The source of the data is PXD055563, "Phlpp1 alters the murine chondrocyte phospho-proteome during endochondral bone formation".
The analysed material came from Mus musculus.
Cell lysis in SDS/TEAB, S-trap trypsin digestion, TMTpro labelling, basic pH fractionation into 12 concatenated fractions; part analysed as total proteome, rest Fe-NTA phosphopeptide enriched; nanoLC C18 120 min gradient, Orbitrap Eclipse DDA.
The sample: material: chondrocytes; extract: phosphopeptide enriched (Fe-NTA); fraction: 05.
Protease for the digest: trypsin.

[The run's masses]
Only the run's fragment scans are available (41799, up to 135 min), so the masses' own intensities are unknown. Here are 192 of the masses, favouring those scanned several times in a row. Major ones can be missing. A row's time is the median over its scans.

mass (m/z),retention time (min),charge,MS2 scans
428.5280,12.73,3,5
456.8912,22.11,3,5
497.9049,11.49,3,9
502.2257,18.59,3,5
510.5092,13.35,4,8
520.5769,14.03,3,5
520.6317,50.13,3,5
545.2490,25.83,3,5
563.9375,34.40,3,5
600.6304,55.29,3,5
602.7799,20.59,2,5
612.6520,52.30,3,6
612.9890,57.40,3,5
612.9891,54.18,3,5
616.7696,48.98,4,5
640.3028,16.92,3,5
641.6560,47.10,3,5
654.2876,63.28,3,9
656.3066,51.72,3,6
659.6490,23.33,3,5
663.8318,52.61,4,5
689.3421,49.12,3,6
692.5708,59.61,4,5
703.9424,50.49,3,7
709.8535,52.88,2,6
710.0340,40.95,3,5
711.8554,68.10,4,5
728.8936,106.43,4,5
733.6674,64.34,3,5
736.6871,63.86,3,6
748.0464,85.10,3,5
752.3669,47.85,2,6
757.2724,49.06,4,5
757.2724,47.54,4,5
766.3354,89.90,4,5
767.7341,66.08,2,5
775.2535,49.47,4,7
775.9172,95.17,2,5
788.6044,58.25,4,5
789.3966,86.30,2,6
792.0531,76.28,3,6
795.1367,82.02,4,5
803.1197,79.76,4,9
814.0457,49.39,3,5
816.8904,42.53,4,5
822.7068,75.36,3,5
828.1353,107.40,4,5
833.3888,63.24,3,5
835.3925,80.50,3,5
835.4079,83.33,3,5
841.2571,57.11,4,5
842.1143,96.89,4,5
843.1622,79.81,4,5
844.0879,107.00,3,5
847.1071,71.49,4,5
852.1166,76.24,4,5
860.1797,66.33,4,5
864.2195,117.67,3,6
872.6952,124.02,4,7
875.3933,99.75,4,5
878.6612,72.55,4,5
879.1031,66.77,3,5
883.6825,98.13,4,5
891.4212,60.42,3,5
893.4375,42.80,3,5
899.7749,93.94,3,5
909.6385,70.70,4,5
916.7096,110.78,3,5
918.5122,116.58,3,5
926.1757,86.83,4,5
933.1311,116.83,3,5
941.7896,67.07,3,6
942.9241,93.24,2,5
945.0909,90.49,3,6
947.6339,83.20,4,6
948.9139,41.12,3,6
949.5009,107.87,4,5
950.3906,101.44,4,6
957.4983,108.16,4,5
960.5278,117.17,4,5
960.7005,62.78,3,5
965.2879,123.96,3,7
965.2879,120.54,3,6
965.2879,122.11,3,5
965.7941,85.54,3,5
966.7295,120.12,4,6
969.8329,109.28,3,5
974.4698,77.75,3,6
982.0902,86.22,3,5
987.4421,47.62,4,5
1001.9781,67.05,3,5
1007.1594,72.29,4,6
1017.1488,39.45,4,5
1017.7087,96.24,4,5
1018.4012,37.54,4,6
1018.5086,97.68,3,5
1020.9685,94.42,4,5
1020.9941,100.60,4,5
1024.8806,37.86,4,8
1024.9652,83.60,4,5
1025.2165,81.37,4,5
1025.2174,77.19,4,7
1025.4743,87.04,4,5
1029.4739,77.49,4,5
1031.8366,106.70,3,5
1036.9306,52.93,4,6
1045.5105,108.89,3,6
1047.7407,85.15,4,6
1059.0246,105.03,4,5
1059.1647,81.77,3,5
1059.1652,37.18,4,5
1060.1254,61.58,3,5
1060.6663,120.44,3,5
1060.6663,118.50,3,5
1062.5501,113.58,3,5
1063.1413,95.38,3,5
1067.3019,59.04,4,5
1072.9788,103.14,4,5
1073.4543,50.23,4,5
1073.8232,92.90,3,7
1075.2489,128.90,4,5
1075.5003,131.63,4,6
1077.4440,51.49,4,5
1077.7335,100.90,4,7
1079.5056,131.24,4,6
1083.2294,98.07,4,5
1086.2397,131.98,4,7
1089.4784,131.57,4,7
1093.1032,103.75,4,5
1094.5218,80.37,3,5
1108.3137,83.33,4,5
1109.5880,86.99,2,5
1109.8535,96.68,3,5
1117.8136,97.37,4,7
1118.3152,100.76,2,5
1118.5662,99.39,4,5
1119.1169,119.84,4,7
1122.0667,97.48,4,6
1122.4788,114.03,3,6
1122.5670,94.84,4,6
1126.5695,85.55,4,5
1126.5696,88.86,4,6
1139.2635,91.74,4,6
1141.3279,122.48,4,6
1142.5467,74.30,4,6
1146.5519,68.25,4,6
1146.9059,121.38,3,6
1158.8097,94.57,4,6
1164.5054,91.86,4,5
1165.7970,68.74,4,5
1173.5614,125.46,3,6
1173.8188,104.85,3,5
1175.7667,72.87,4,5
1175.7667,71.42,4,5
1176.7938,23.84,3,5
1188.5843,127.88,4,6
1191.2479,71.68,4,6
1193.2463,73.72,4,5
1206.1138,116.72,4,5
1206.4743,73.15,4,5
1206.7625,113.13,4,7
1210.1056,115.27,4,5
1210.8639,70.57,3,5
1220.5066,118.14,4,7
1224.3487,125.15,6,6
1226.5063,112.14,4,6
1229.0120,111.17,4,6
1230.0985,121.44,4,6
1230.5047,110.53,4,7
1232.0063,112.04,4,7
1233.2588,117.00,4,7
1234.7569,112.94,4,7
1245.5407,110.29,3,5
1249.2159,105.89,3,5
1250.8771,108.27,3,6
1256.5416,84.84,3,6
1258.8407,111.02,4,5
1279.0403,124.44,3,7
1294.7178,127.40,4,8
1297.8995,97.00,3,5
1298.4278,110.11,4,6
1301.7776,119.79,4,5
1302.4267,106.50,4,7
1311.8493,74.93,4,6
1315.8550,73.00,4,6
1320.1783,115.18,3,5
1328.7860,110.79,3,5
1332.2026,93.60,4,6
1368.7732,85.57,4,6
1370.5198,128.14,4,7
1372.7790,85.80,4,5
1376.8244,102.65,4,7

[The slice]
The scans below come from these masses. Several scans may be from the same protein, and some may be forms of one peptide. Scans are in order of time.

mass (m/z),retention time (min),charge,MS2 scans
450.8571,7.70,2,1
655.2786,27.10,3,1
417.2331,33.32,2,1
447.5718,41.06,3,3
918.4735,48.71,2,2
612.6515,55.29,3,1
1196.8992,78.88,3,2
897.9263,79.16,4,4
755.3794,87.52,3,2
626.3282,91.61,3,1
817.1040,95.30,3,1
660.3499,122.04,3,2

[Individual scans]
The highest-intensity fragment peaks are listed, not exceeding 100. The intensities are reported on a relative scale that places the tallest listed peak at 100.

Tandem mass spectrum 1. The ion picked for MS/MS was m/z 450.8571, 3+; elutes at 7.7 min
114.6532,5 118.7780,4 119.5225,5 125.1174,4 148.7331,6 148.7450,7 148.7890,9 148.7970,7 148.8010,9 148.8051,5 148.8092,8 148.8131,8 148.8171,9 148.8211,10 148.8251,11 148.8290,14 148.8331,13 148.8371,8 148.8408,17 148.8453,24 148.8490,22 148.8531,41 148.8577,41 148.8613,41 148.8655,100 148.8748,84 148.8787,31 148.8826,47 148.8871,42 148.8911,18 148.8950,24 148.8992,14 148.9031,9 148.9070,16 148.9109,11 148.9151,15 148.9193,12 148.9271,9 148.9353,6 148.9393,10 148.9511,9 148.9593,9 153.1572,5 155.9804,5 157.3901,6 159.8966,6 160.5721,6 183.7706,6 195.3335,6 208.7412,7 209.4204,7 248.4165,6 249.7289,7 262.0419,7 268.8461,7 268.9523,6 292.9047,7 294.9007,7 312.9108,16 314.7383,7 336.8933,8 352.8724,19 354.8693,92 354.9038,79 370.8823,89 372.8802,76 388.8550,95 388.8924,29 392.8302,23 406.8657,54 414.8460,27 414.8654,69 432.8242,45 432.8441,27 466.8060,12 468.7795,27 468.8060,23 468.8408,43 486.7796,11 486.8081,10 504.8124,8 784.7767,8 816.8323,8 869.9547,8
Ions assigned: no assignments
Match: no confident match

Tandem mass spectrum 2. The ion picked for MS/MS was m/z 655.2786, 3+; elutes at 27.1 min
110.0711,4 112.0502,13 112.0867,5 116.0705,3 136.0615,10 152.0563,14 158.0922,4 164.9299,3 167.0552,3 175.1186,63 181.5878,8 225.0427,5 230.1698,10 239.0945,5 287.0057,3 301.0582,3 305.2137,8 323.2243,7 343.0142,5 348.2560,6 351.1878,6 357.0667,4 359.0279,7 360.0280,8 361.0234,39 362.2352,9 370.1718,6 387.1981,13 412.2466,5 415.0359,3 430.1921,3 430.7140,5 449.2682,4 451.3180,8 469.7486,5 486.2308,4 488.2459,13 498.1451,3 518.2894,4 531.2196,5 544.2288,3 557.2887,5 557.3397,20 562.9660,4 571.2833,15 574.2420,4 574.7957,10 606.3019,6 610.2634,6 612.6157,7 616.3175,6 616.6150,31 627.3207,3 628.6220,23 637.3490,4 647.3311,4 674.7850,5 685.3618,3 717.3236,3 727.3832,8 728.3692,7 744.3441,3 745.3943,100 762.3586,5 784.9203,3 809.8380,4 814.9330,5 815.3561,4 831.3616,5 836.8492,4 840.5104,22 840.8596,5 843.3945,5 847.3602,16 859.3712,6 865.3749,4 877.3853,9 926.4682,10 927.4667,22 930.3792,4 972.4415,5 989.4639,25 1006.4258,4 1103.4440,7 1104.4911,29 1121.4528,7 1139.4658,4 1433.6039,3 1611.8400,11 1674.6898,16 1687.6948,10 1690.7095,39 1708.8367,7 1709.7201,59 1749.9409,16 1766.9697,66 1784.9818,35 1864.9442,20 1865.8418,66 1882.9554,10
Ions assigned: y1 +R (175.12), y3 +PD (387.20), y4 +T (488.25), y6 +TR (745.39), y7^2+ +D (430.71), y8 +E (989.46), y9 +D (1104.49), y10^2+ +D (610.26), y11^2+ +E (674.79), b1 +[TMTpro]-G (362.24), b2 +S (449.27), b12 (1674.69), y1-NH3 (158.09), y3-NH3 (370.17), y5-NH3 (627.32), y6-H2O (727.38), y6-NH3 (728.37), y7-NH3 (843.39), y8-NH3 (972.44), y8-H2O^2+ (486.23), b3-H3PO4 (518.29), b4-H3PO4 (647.33), b5-H3PO4 (762.36), b6-H3PO4 (877.39), b7-H3PO4 (1006.43), b8-H3PO4 (1121.45), R-NH3 immonium (112.09), tag ion (305.21)
Match: [TMTpro]-GSS[Phospho]EDDEDTRTPDR [95%]
Source protein: LEM domain-containing protein 2 (Lemd2, Q6DVA0)

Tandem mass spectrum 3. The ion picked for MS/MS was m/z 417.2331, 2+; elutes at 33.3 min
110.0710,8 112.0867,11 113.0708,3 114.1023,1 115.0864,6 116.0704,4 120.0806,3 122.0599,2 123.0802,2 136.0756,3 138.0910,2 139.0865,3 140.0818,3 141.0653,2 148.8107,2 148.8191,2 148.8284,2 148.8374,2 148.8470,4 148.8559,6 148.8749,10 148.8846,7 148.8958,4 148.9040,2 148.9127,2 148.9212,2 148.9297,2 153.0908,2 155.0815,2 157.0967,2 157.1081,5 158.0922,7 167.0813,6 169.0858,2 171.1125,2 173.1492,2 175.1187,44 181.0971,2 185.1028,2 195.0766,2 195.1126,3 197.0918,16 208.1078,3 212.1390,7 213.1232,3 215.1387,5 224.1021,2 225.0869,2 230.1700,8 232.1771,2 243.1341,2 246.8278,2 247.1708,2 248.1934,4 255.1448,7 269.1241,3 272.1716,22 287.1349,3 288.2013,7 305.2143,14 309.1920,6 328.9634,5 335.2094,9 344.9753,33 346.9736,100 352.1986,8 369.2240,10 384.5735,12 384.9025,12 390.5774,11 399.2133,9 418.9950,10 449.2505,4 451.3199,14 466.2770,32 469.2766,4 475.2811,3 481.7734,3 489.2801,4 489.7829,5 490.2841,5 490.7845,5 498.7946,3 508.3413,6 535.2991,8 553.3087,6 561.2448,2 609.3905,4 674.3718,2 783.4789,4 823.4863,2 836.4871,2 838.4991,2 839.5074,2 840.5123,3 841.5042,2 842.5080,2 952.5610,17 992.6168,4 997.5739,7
Ions assigned: no assignments
Match: unassigned

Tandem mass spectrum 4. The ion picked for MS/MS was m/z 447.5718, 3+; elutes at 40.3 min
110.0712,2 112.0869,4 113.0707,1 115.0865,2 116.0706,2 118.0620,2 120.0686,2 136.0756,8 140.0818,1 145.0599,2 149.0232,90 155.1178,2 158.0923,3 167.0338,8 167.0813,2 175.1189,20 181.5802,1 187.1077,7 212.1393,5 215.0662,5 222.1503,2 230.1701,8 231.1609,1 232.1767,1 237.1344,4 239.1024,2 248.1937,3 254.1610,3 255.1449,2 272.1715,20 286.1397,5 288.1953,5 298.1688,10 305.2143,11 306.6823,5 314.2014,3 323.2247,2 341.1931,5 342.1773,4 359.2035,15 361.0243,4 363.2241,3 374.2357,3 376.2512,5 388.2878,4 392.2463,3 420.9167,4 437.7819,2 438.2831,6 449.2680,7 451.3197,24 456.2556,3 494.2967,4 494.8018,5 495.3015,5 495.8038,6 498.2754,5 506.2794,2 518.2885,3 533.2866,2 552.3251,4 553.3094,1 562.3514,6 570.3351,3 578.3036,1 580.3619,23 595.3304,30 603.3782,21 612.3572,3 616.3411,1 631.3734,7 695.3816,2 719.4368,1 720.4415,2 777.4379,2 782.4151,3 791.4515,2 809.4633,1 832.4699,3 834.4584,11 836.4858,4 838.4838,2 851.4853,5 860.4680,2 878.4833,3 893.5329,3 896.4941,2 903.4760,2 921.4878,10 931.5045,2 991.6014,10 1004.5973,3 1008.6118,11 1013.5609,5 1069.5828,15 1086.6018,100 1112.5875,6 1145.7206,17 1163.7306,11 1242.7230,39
Ions assigned: y1 +R (175.12), y3 +PS (359.20), y5 +PR (612.36), y5^2+ (306.68), y6^2+ +L (363.22), b1 +[TMTpro]-S (392.25), b2 +G (449.27), y1-NH3 (158.09), y3-H2O (341.19), y3-NH3 (342.18), y4-NH3 (498.28), y5-NH3 (595.33), y5-NH3^2+ (298.17), y8-H3PO4 (851.49), b3-H3PO4 (518.29), b4-H3PO4 (631.37), R-NH3 immonium (112.09), tag ion (305.21)
Match: [TMTpro]-SGS[Phospho]LPRPSR [90%]; [TMTpro]-SGS[Phospho]LPRSPR [5%]
Two adjacent residues could be the other way round.
Source protein: Sphingomyelin synthase-related protein 1 (Samd8, Q9DA37)

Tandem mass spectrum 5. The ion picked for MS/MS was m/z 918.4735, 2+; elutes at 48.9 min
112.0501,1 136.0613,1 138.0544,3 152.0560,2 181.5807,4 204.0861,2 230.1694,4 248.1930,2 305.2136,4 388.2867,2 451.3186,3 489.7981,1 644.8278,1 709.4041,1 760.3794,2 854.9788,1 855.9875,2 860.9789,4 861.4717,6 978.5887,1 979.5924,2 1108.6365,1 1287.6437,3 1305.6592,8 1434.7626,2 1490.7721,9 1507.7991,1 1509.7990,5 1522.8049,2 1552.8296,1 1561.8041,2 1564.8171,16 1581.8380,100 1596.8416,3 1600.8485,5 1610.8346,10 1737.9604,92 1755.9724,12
Ions assigned: y1 +K[TMTpro] (451.32), y3 +EE (709.40), y5 +LR (978.59), y5^2+ (489.80), b4-H3PO4 (760.38), b8-H3PO4 (1287.64), tag ion (305.21)
Match: [TMTpro]-S[Phospho]QEELREEK[TMTpro] [90%]
Source protein: Afadin (Afdn, Q9QZQ1)

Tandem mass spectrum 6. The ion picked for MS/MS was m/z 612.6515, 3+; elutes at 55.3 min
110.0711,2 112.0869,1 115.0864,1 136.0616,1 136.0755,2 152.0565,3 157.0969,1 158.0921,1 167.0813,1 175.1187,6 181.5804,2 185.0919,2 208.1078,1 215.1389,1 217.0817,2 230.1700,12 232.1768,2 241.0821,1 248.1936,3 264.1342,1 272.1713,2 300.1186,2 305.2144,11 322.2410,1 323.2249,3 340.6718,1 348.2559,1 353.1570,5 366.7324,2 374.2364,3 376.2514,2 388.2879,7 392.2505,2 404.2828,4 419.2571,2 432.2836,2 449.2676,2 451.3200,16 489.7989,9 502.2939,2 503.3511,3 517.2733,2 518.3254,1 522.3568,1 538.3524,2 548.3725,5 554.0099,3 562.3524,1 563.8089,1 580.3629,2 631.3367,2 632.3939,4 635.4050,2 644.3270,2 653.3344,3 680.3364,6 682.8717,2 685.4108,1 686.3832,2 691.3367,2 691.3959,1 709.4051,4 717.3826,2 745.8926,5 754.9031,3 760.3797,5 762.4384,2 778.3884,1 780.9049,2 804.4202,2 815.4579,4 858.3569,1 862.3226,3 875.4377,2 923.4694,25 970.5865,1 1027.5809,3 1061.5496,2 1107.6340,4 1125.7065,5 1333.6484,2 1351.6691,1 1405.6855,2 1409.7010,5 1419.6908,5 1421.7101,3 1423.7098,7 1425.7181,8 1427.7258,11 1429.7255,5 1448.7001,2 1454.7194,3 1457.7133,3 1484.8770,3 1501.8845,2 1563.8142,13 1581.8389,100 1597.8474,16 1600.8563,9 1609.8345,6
The same neutral mass as scan 5, at another charge, but 6 min later. Recurring here: scan 5's y1, y3 and y5^2+.
Ions assigned: y1 +K[TMTpro] (451.32), y2 +E (580.36), y3 +E (709.41), y5^2+ +LR (489.80), y6 +E (1107.63), y8^2+ +QE (682.87), b4 (858.36), y2-H2O (562.35), y3-H2O (691.40), b2-H3PO4 (502.29), b3-H3PO4 (631.34), b4-H3PO4 (760.38), b8-H3PO4^2+ (644.33), R-NH3 immonium (112.09), tag ion (305.21)
Match: [TMTpro]-S[Phospho]QEELREEK[TMTpro] [90%]
Source protein: Afadin (Afdn, Q9QZQ1)

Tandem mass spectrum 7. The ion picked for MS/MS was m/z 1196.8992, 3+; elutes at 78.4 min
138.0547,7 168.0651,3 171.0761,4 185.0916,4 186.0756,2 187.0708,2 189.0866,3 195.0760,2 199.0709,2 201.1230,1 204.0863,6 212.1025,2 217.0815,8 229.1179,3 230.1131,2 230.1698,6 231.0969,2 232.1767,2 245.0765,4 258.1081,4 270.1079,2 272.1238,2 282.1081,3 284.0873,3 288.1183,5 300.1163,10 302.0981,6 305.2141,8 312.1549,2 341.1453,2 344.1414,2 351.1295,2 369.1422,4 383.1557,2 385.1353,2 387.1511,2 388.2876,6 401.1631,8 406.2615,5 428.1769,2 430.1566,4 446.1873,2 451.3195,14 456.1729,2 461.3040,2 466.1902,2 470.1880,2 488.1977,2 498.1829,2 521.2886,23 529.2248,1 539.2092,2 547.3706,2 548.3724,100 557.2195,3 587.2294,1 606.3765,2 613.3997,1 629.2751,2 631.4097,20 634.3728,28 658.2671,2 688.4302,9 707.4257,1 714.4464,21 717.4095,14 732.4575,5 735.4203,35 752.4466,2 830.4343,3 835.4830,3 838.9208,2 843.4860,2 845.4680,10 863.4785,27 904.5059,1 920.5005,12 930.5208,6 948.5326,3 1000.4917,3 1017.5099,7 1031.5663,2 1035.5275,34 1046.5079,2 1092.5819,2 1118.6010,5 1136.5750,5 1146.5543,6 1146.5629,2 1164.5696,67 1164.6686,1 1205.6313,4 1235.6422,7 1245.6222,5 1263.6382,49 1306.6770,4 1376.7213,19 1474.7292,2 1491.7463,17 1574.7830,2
Ions assigned: y1 +K[TMTpro] (451.32), y2 +P (548.37), y4 +TT[Phospho] (830.43), y6 +SE (1046.51), b1 +[TMTpro]-T (406.26), b2 +D (521.29), b3 +L (634.37), b4 +T (735.42), b5 +Q (863.48), b6 +G (920.50), b7 +D (1035.53), b8 +E (1164.57), b9 +V (1263.64), b10 +I (1376.72), b11 +D (1491.75), y3-H3PO4 (631.41), y4-H3PO4 (732.46), y6-H3PO4 (948.53), y17-H3PO4^2+ (1000.49), b4-H2O (717.41), b5-H2O (845.47), b7-H2O (1017.51), b8-H2O (1146.56), b9-H2O (1245.62), b11-NH3 (1474.73), b12-H2O (1574.78), a3 (606.38), a4 (707.43), a5 (835.48), a8 (1136.58), a9 (1235.64), internal TS-H2O (171.08), internal GE (187.07), internal TS (189.09), internal DT-H2O (199.07), internal DL-CO (201.12), internal TQ-H2O (212.10), internal DT (217.08), internal DL (229.12), internal TQ (230.11), internal ET (231.10), internal DE (245.08), internal EAG (258.11), internal SEA-H2O (270.11), internal GDE-H2O (284.09), internal SEA (288.12), internal GDE (302.10), internal EAGE (387.15), internal GDEV (401.16), internal QGDE (430.16), tag ion (305.21)
Match: [TMTpro]-TDLTQGDEVIDTTSEAGETSSTSETT[Phospho]PK[TMTpro] [95%]
Source protein: E3 SUMO-protein ligase RanBP2 (Ranbp2, Q9ERU9)

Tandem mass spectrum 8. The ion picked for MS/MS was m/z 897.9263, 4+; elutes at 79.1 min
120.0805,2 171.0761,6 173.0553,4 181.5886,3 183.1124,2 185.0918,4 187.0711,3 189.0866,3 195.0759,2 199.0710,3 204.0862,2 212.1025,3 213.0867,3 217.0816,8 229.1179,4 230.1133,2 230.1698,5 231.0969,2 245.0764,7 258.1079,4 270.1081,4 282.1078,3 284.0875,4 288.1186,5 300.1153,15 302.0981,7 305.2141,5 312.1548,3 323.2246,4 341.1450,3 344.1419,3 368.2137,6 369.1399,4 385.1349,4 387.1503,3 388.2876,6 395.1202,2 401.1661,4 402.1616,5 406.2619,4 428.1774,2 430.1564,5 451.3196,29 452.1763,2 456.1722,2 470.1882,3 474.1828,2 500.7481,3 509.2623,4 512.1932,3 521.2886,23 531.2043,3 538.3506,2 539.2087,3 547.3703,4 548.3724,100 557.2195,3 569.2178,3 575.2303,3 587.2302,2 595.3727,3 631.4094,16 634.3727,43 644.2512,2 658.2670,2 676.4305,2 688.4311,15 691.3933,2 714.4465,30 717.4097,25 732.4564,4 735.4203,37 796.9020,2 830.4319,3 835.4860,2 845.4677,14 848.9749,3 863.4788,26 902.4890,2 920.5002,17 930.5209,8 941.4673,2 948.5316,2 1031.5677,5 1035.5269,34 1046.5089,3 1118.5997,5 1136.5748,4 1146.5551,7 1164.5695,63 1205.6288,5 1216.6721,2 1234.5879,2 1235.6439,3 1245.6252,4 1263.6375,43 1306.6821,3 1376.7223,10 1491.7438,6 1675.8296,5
The same neutral mass as scan 7, in a different charge state. Shared peaks include that scan's b8, b9, b10, b11, y1, y2, y4 and y6.
Ions assigned: y1 +K[TMTpro] (451.32), y2 +P (548.37), y4 +TT[Phospho] (830.43), y6 +SE (1046.51), y8 +ST (1234.59), b1 +[TMTpro]-T (406.26), b2 +D (521.29), b3 +L (634.37), b4 +T (735.42), b5 +Q (863.48), b6 +G (920.50), b7 +D (1035.53), b8 +E (1164.57), b9 +V (1263.64), b10 +I (1376.72), b11 +D (1491.74), y3-H3PO4 (631.41), y4-H3PO4 (732.46), y5-H2O (941.47), y6-H3PO4 (948.53), b4-H2O (717.41), b5-H2O (845.47), b6-H2O (902.49), b8-H2O (1146.56), b9-H2O (1245.63), b13-H2O (1675.83), a5 (835.49), a8 (1136.57), a9 (1235.64), internal TS-H2O (171.08), internal GD (173.06), internal GE (187.07), internal TS (189.09), internal DT-H2O (199.07), internal TQ-H2O (212.10), internal ET-H2O (213.09), internal DT (217.08), internal DL (229.12), internal TQ (230.11), internal ET (231.10), internal DE (245.08), internal EAG (258.11), internal SEA-H2O (270.11), internal GDE-H2O (284.09), internal SEA (288.12), internal GDE (302.10), internal EAGE (387.15), internal GDEV (401.17), internal TQGD (402.16), internal QGDE (430.16), tag ion (305.21)
Match: [TMTpro]-TDLTQGDEVIDTTSEAGETSSTSETT[Phospho]PK[TMTpro] [98%]
Source protein: E3 SUMO-protein ligase RanBP2 (Ranbp2, Q9ERU9)

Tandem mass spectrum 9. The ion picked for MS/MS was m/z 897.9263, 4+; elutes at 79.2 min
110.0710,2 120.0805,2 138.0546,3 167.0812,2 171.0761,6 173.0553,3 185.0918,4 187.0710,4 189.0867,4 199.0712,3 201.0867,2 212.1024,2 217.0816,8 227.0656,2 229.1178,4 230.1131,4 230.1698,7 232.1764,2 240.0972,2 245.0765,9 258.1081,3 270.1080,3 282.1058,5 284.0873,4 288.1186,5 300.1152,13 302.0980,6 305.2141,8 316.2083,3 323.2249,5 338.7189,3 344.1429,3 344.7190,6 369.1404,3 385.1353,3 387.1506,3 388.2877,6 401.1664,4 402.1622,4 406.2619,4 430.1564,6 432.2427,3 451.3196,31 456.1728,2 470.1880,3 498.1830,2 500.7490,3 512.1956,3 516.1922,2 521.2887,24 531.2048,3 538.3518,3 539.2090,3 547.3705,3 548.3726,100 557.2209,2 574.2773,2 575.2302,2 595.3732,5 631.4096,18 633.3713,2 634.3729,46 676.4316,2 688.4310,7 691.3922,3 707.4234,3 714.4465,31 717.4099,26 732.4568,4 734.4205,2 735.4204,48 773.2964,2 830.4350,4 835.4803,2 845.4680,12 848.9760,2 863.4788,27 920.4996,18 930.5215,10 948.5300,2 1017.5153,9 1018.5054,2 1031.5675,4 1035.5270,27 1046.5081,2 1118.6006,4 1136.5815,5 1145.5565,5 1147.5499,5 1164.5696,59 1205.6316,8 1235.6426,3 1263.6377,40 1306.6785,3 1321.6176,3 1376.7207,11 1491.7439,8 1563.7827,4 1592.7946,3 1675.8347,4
Same precursor as scan 8 and at about the same time. Shared peaks include scan 8's b8, b9, b10, b11, y1, y2, y4 and y6.
Ions assigned: y1 +K[TMTpro] (451.32), y2 +P (548.37), y4 +TT[Phospho] (830.44), y6 +SE (1046.51), y7 +T (1147.55), y7^2+ (574.28), y9 +SS (1321.62), b1 +[TMTpro]-T (406.26), b2 +D (521.29), b3 +L (634.37), b4 +T (735.42), b5 +Q (863.48), b6 +G (920.50), b7 +D (1035.53), b8 +E (1164.57), b9 +V (1263.64), b10 +I (1376.72), b11 +D (1491.74), b12 +T (1592.79), y3-H3PO4 (631.41), y3-H3PO4^2+ (316.21), y4-H3PO4 (732.46), y6-H3PO4 (948.53), b4-H2O (717.41), b5-H2O (845.47), b7-H2O (1017.52), b7-NH3 (1018.51), b13-H2O (1675.83), a4 (707.42), a5 (835.48), a8 (1136.58), a9 (1235.64), internal TS-H2O (171.08), internal GD (173.06), internal GE (187.07), internal TS (189.09), internal DT-H2O (199.07), internal EA (201.09), internal TQ-H2O (212.10), internal DT (217.08), internal DE-H2O (227.07), internal DL (229.12), internal TQ (230.11), internal EAG-H2O (240.10), internal DE (245.08), internal EAG (258.11), internal SEA-H2O (270.11), internal GDE-H2O (284.09), internal SEA (288.12), internal GDE (302.10), internal DEV (344.14), internal EAGE (387.15), internal GDEV (401.17), internal TQGD (402.16), internal QGDE (430.16), tag ion (305.21)
Match: [TMTpro]-TDLTQGDEVIDTTSEAGETSSTSETT[Phospho]PK[TMTpro] [99%]
Source protein: E3 SUMO-protein ligase RanBP2 (Ranbp2, Q9ERU9)

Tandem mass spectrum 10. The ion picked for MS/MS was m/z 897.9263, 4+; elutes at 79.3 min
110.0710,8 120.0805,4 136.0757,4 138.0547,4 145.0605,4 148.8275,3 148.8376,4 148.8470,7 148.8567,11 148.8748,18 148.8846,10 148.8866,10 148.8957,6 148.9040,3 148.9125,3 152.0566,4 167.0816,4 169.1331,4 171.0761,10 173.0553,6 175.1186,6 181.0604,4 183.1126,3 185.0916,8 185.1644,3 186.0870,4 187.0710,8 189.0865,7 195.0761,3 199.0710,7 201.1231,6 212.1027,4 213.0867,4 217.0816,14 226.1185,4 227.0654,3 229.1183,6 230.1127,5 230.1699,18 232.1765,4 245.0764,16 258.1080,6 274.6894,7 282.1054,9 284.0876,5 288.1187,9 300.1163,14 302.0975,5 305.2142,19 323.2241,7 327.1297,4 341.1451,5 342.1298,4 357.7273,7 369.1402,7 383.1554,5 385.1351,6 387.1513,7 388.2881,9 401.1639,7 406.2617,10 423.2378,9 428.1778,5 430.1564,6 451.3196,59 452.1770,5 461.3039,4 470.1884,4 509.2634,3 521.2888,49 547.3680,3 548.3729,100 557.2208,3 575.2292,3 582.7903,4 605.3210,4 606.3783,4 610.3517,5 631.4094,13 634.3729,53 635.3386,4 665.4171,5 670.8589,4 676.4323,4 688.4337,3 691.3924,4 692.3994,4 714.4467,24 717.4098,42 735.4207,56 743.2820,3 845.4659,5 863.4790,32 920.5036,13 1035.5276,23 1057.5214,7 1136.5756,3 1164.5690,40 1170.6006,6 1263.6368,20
Same precursor as scan 8 and at about the same time. Recurring here: that scan's b4, b5, b6, b7, b8, b9, y1 and y2.
Ions assigned: y1 +K[TMTpro] (451.32), y2 +P (548.37), y2^2+ (274.69), b1 +[TMTpro]-T (406.26), b2 +D (521.29), b3 +L (634.37), b4 +T (735.42), b5 +Q (863.48), b6 +G (920.50), b7 +D (1035.53), b8 +E (1164.57), b9 +V (1263.64), y3-H3PO4 (631.41), b4-H2O (717.41), b5-H2O (845.47), a3 (606.38), a8 (1136.58), internal GD-CO (145.06), internal TS-H2O (171.08), internal GD (173.06), internal QG (186.09), internal GE (187.07), internal TS (189.09), internal DT-H2O (199.07), internal DL-CO (201.12), internal TQ-H2O (212.10), internal DT (217.08), internal DE-H2O (227.07), internal DL (229.12), internal TQ (230.11), internal DE (245.08), internal EAG (258.11), internal GDE-H2O (284.09), internal SEA (288.12), internal GDE (302.10), internal EAGE (387.15), internal GDEV (401.16), internal QGDE (430.16), tag ion (305.21)
Match: [TMTpro]-TDLTQGDEVIDTTSEAGETSSTSETT[Phospho]PK[TMTpro] [70%]; other [30%]
Source protein: E3 SUMO-protein ligase RanBP2 (Ranbp2, Q9ERU9), if the peptide is right

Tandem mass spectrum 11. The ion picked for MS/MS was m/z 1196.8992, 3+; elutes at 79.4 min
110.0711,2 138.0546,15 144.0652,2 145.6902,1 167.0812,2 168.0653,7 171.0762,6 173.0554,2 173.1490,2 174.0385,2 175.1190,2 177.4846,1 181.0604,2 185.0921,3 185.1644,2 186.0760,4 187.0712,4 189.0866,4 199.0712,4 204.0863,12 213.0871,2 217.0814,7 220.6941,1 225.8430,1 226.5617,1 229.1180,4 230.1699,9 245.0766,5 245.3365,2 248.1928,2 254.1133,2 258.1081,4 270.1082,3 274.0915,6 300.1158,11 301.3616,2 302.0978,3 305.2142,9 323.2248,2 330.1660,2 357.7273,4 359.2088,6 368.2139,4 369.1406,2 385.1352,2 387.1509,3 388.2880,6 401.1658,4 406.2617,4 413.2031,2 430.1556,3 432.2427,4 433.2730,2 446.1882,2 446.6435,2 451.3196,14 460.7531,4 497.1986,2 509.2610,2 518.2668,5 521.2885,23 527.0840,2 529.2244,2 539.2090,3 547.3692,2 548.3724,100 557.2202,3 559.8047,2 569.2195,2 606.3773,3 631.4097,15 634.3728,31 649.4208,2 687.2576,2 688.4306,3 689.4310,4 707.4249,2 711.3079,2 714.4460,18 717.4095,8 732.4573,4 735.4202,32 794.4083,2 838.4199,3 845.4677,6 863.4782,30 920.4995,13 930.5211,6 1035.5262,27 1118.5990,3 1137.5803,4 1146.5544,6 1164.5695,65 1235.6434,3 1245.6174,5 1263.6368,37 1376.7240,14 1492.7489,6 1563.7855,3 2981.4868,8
Ions assigned: y1 +K[TMTpro] (451.32), y2 +P (548.37), b1 +[TMTpro]-T (406.26), b2 +D (521.29), b3 +L (634.37), b4 +T (735.42), b5 +Q (863.48), b6 +G (920.50), b7 +D (1035.53), b8 +E (1164.57), b9 +V (1263.64), b10 +I (1376.72), y3-H3PO4 (631.41), y4-H3PO4 (732.46), b4-H2O (717.41), b5-H2O (845.47), b8-H2O (1146.55), b9-H2O (1245.62), a3 (606.38), a4 (707.42), a9 (1235.64), internal TS-H2O (171.08), internal GD (173.06), internal GE (187.07), internal TS (189.09), internal DT-H2O (199.07), internal DT (217.08), internal DL (229.12), internal DE (245.08), internal EAG (258.11), internal GDE (302.10), internal DLT (330.17), internal EAGE (387.15), internal GDEV (401.17), internal QGDE (430.16), tag ion (305.21)
Match: [TMTpro]-TDLTQGDEVIDTTSEAGETSSTSETT[Phospho]PK[TMTpro] [35%]; [TMTpro]-TDLTQGDEVIDTTSEAGETSSTSET[Phospho]TPK[TMTpro] [20%]; [TMTpro]-TDLTQGDEVIDT[Phospho]TSEAGETSSTSETTPK[TMTpro] [15%]; [TMTpro]-TDLTQGDEVIDTT[Phospho]SEAGETSSTSETTPK[TMTpro] [5%]; other [25%]
The doubt is over which residue is modified.
Source protein: E3 SUMO-protein ligase RanBP2 (Ranbp2, Q9ERU9), if the peptide is right

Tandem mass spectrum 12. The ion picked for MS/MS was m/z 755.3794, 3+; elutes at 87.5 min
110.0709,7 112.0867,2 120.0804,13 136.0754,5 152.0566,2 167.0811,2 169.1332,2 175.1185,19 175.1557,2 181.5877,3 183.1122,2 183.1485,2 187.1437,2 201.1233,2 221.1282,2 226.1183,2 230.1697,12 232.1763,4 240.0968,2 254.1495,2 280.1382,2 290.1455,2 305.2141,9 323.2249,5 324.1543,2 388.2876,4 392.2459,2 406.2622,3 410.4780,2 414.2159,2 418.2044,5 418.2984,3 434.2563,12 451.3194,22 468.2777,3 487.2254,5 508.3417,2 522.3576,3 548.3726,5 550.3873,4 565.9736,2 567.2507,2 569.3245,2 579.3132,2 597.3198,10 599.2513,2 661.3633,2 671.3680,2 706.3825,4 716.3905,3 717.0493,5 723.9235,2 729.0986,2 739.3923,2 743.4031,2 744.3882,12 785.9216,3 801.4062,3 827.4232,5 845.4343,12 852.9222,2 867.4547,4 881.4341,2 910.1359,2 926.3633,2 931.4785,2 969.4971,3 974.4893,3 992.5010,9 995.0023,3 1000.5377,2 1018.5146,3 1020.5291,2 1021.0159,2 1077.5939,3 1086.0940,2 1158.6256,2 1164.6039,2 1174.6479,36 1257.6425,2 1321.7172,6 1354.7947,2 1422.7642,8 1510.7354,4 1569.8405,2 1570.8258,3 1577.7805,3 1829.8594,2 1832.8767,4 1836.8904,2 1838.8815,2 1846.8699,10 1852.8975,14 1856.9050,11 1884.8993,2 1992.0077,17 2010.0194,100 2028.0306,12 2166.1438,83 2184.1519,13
Ions assigned: y1 +R (175.12), y2 +D (290.15), y3 +Q (418.20), b1 +[TMTpro]-E (434.26), b2 +Y (597.32), b3 +F (744.39), b4 +T (845.43), b5 +F (992.50), y4-H3PO4 (487.23), y7-H3PO4 (1077.59), y8-H3PO4 (1174.65), y9-H3PO4 (1321.72), y9-H3PO4^2+ (661.36), y10-H3PO4 (1422.76), y11-H3PO4 (1569.84), b2-H2O (579.31), b4-H2O (827.42), b5-H2O (974.49), a1 (406.26), a2 (569.32), a3 (716.39), R-NH3 immonium (112.09), F immonium (120.08), Y immonium (136.08), tag ion (305.21)
Match: [TMTpro]-EYFTFPASK[TMTpro]S[Phospho]QDR [90%]; [TMTpro]-EYFTFPAS[Phospho]K[TMTpro]SQDR [10%]
The doubt is over which residue is modified.
Source protein: Afadin (Afdn, Q9QZQ1)

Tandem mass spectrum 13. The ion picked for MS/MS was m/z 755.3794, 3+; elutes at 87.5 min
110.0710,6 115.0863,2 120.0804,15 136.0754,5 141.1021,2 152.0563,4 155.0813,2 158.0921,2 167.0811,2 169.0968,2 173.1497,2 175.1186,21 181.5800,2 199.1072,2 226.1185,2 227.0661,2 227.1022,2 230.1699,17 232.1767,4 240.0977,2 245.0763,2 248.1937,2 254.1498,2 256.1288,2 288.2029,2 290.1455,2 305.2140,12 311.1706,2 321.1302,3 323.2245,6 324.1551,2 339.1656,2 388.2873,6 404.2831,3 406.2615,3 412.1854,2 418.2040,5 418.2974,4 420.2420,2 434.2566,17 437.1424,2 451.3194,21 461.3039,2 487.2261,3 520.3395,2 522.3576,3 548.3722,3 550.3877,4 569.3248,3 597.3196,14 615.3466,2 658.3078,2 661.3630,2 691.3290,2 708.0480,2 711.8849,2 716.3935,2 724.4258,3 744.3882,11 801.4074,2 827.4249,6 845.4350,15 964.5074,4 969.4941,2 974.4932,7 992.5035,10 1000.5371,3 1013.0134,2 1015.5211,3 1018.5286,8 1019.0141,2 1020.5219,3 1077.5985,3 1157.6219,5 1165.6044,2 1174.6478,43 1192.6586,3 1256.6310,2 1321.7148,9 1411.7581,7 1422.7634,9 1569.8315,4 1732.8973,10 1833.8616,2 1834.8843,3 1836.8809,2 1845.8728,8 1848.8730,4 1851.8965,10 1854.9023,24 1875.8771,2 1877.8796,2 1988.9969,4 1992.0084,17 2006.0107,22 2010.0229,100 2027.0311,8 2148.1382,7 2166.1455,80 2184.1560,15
The same precursor as scan 12 and at about the same time. Shared peaks include that scan's b1, b2, b3, b4, b5, y1, y2 and y3.
Ions assigned: y1 +R (175.12), y2 +D (290.15), y3 +Q (418.20), b1 +[TMTpro]-E (434.26), b2 +Y (597.32), b3 +F (744.39), b4 +T (845.44), b5 +F (992.50), y1-NH3 (158.09), y4-H3PO4 (487.23), y7-H3PO4 (1077.60), y8-H3PO4 (1174.65), y9-H3PO4 (1321.71), y9-H3PO4^2+ (661.36), y10-H3PO4 (1422.76), y10-H3PO4^2+ (711.88), y11-H3PO4 (1569.83), y12-H3PO4 (1732.90), b4-H2O (827.42), b5-H2O (974.49), a1 (406.26), a2 (569.32), a3 (716.39), a5 (964.51), internal PAS (256.13), internal YFT (412.19), F immonium (120.08), Y immonium (136.08), tag ion (305.21)
Match: [TMTpro]-EYFTFPASK[TMTpro]S[Phospho]QDR [85%]; [TMTpro]-EYFTFPAS[Phospho]K[TMTpro]SQDR [15%]
The doubt is over which residue is modified.
Source protein: Afadin (Afdn, Q9QZQ1)

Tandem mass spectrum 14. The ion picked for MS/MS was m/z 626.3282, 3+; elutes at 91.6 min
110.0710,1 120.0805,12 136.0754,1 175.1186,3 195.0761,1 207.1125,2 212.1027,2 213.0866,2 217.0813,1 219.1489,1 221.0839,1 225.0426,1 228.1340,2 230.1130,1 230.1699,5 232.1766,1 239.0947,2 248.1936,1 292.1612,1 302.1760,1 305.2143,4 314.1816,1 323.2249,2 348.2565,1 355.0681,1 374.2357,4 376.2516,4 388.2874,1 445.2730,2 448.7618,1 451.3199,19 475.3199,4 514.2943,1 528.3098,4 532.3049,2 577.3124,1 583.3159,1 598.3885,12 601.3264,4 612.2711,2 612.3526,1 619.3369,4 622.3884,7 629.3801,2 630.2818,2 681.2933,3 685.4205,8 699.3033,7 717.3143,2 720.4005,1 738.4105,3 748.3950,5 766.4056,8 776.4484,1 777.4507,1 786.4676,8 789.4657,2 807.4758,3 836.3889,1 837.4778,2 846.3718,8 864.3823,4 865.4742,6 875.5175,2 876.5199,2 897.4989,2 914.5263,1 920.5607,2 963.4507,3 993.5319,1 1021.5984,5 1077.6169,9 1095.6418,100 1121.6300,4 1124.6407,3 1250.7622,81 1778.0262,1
Ions assigned: y1 +K[TMTpro] (451.32), y2 +F (598.39), y3 +S (685.42), y4 +T (786.47), y5 +Q (914.53), b3 +[TMTpro]-S[Phospho]AS (630.28), b4 +S (717.31), b5 +F (864.38), b6 +V (963.45), y5-NH3 (897.50), y5-H2O^2+ (448.76), b2-H3PO4 (445.27), b3-H3PO4 (532.30), b3-H2O (612.27), b4-H3PO4 (619.34), b4-H2O (699.30), b5-H3PO4 (766.41), b5-H2O (846.37), b6-H3PO4 (865.47), b7-H3PO4 (993.53), a5 (836.39), F immonium (120.08), tag ion (305.21)
Match: [TMTpro]-S[Phospho]ASSFVQTSFK[TMTpro] [95%]
Source protein: E3 SUMO-protein ligase RanBP2 (Ranbp2, Q9ERU9)

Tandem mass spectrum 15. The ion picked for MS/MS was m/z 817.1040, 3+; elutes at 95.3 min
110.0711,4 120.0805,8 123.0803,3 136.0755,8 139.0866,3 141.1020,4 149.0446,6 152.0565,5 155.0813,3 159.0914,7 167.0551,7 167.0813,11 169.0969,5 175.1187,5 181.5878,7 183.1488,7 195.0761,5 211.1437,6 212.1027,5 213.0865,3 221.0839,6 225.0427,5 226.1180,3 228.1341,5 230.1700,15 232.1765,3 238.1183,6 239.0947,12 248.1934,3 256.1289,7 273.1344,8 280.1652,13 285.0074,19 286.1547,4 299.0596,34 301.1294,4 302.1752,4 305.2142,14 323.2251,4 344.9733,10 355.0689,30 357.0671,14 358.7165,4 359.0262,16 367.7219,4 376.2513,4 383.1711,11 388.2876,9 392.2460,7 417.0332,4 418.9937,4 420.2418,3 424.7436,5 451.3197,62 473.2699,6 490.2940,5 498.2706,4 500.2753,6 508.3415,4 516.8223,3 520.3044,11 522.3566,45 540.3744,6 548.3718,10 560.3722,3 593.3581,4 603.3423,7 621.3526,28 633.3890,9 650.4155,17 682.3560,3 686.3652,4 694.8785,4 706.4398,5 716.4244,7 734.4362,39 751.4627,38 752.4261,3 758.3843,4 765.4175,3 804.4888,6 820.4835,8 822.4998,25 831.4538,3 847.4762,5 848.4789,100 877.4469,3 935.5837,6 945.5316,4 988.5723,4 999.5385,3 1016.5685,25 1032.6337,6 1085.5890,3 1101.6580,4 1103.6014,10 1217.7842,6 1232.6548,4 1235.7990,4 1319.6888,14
Ions assigned: y1 +K[TMTpro] (451.32), y2 +A (522.36), y3 +Q (650.42), y4 +T (751.46), y5 +A (822.50), y6 +L (935.58), y7 +P (1032.63), y7^2+ (516.82), b1 +[TMTpro]-S (392.25), b2 +Q (520.30), b3 +T (621.35), b4 +L (734.44), b5 +N (848.48), b6 +P (945.53), b7 +A (1016.57), b8 +S (1103.60), y3-NH3 (633.39), y4-NH3^2+ (367.72), y5-H2O (804.49), y8-H3PO4 (1101.66), y12-H3PO4^2+ (752.43), b3-H2O (603.34), b4-H2O (716.42), b5-NH3 (831.45), b7-NH3 (999.54), b8-H2O (1085.59), b9-H2O (1232.65), b10-H3PO4 (1319.69), a3 (593.36), a4 (706.44), a5 (820.48), a7 (988.57), internal PA-CO (141.10), internal PA (169.10), internal PL-CO (183.15), internal PL (211.14), internal NP (212.10), internal LN (228.13), internal PAS-H2O (238.12), internal PAS (256.13), F immonium (120.08), tag ion (305.21)
Match: [TMTpro]-SQTLNPASFS[Phospho]PLATQAK[TMTpro] [95%]
Source protein: Afadin (Afdn, Q9QZQ1)

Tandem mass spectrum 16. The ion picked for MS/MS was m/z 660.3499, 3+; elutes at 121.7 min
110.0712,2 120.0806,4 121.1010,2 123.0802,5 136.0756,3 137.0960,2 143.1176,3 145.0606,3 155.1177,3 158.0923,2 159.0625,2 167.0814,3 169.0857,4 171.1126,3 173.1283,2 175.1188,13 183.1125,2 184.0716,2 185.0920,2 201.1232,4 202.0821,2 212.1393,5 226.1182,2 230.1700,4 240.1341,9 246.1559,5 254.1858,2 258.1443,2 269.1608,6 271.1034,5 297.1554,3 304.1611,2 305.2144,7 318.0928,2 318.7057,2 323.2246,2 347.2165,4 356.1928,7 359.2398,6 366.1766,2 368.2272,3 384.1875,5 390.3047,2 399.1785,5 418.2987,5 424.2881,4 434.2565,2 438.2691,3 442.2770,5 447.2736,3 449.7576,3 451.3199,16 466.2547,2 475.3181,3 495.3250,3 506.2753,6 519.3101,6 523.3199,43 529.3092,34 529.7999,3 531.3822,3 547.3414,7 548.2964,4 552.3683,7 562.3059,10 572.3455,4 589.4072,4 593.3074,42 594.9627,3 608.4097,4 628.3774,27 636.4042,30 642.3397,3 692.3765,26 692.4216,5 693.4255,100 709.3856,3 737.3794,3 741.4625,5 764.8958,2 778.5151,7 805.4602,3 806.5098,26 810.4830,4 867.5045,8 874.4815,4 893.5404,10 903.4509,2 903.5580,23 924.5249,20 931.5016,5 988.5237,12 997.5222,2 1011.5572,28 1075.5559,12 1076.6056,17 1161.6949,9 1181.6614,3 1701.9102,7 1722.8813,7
Ions assigned: y1 +R (175.12), y2 +A (246.16), y3 +L (359.24), y4 +M[Oxidation] (506.28), y5 +S (593.31), y5^2+ (297.16), y6 +V (692.38), y7 +L (805.46), b2 +[TMTpro]-FA (523.32), b3 +L (636.40), b4 +G (693.43), b5 +L (806.51), b6 +S (893.54), y1-NH3 (158.09), y4-CH4SO (442.28), y5-CH4SO (529.31), y6-CH4SO (628.38), y7-CH4SO (741.46), y8-H3PO4 (874.48), y9-H3PO4 (931.50), y9-H3PO4^2+ (466.25), y10-H3PO4 (988.52), y11-H3PO4 (1075.56), b9-H3PO4 (1076.61), a1 (424.29), a2 (495.33), a3 (608.41), a5 (778.52), internal LG-CO (143.12), internal SG (145.06), internal LG (171.11), internal LS-CO (173.13), internal LS-H2O (183.11), internal SGG-H2O (184.07), internal LS (201.12), internal SGG (202.08), internal GLS-H2O (240.13), internal GLS (258.14), F immonium (120.08), tag ion (305.21)
Match: [TMTpro]-FALGLSGGS[Phospho]LVSM[Oxidation]LAR [99%]
Source protein: 6-phosphogluconolactonase (Pgls, Q9CQ60)

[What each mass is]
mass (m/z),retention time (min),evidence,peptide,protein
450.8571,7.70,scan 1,not assigned,-
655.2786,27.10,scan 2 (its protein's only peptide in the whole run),[TMTpro]-GSS[Phospho]EDDEDTRTPDR,Lemd2 (rests on one peptide)
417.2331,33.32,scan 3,not assigned,-
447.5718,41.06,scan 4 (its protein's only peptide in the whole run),[TMTpro]-SGS[Phospho]LPRPSR,Samd8 (rests on one peptide)
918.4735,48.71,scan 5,[TMTpro]-S[Phospho]QEELREEK[TMTpro],Afdn
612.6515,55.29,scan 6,[TMTpro]-S[Phospho]QEELREEK[TMTpro],Afdn
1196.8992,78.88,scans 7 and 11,[TMTpro]-TDLTQGDEVIDTTSEAGETSSTSETT[Phospho]PK[TMTpro],Ranbp2
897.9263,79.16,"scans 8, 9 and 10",[TMTpro]-TDLTQGDEVIDTTSEAGETSSTSETT[Phospho]PK[TMTpro],Ranbp2
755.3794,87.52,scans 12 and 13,[TMTpro]-EYFTFPASK[TMTpro]S[Phospho]QDR (site uncertain),Afdn
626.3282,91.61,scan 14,[TMTpro]-S[Phospho]ASSFVQTSFK[TMTpro],Ranbp2
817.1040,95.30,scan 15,[TMTpro]-SQTLNPASFS[Phospho]PLATQAK[TMTpro],Afdn
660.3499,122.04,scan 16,[TMTpro]-FALGLSGGS[Phospho]LVSM[Oxidation]LAR,Pgls

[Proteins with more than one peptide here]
- Scans 5, 6, 12, 13 and 15: 3 peptides of Afadin (Afdn, Q9QZQ1). These scans cover residues 1229-1241, 1275-1283 and 1445-1461 of its 1820 residues.
- Scans 7, 8, 9 and 14: 2 peptides of E3 SUMO-protein ligase RanBP2 (Ranbp2, Q9ERU9). These scans cover residues 1438-1448 and 2317-2344 of its 3053 residues. Scans 10 and 11 may belong here too.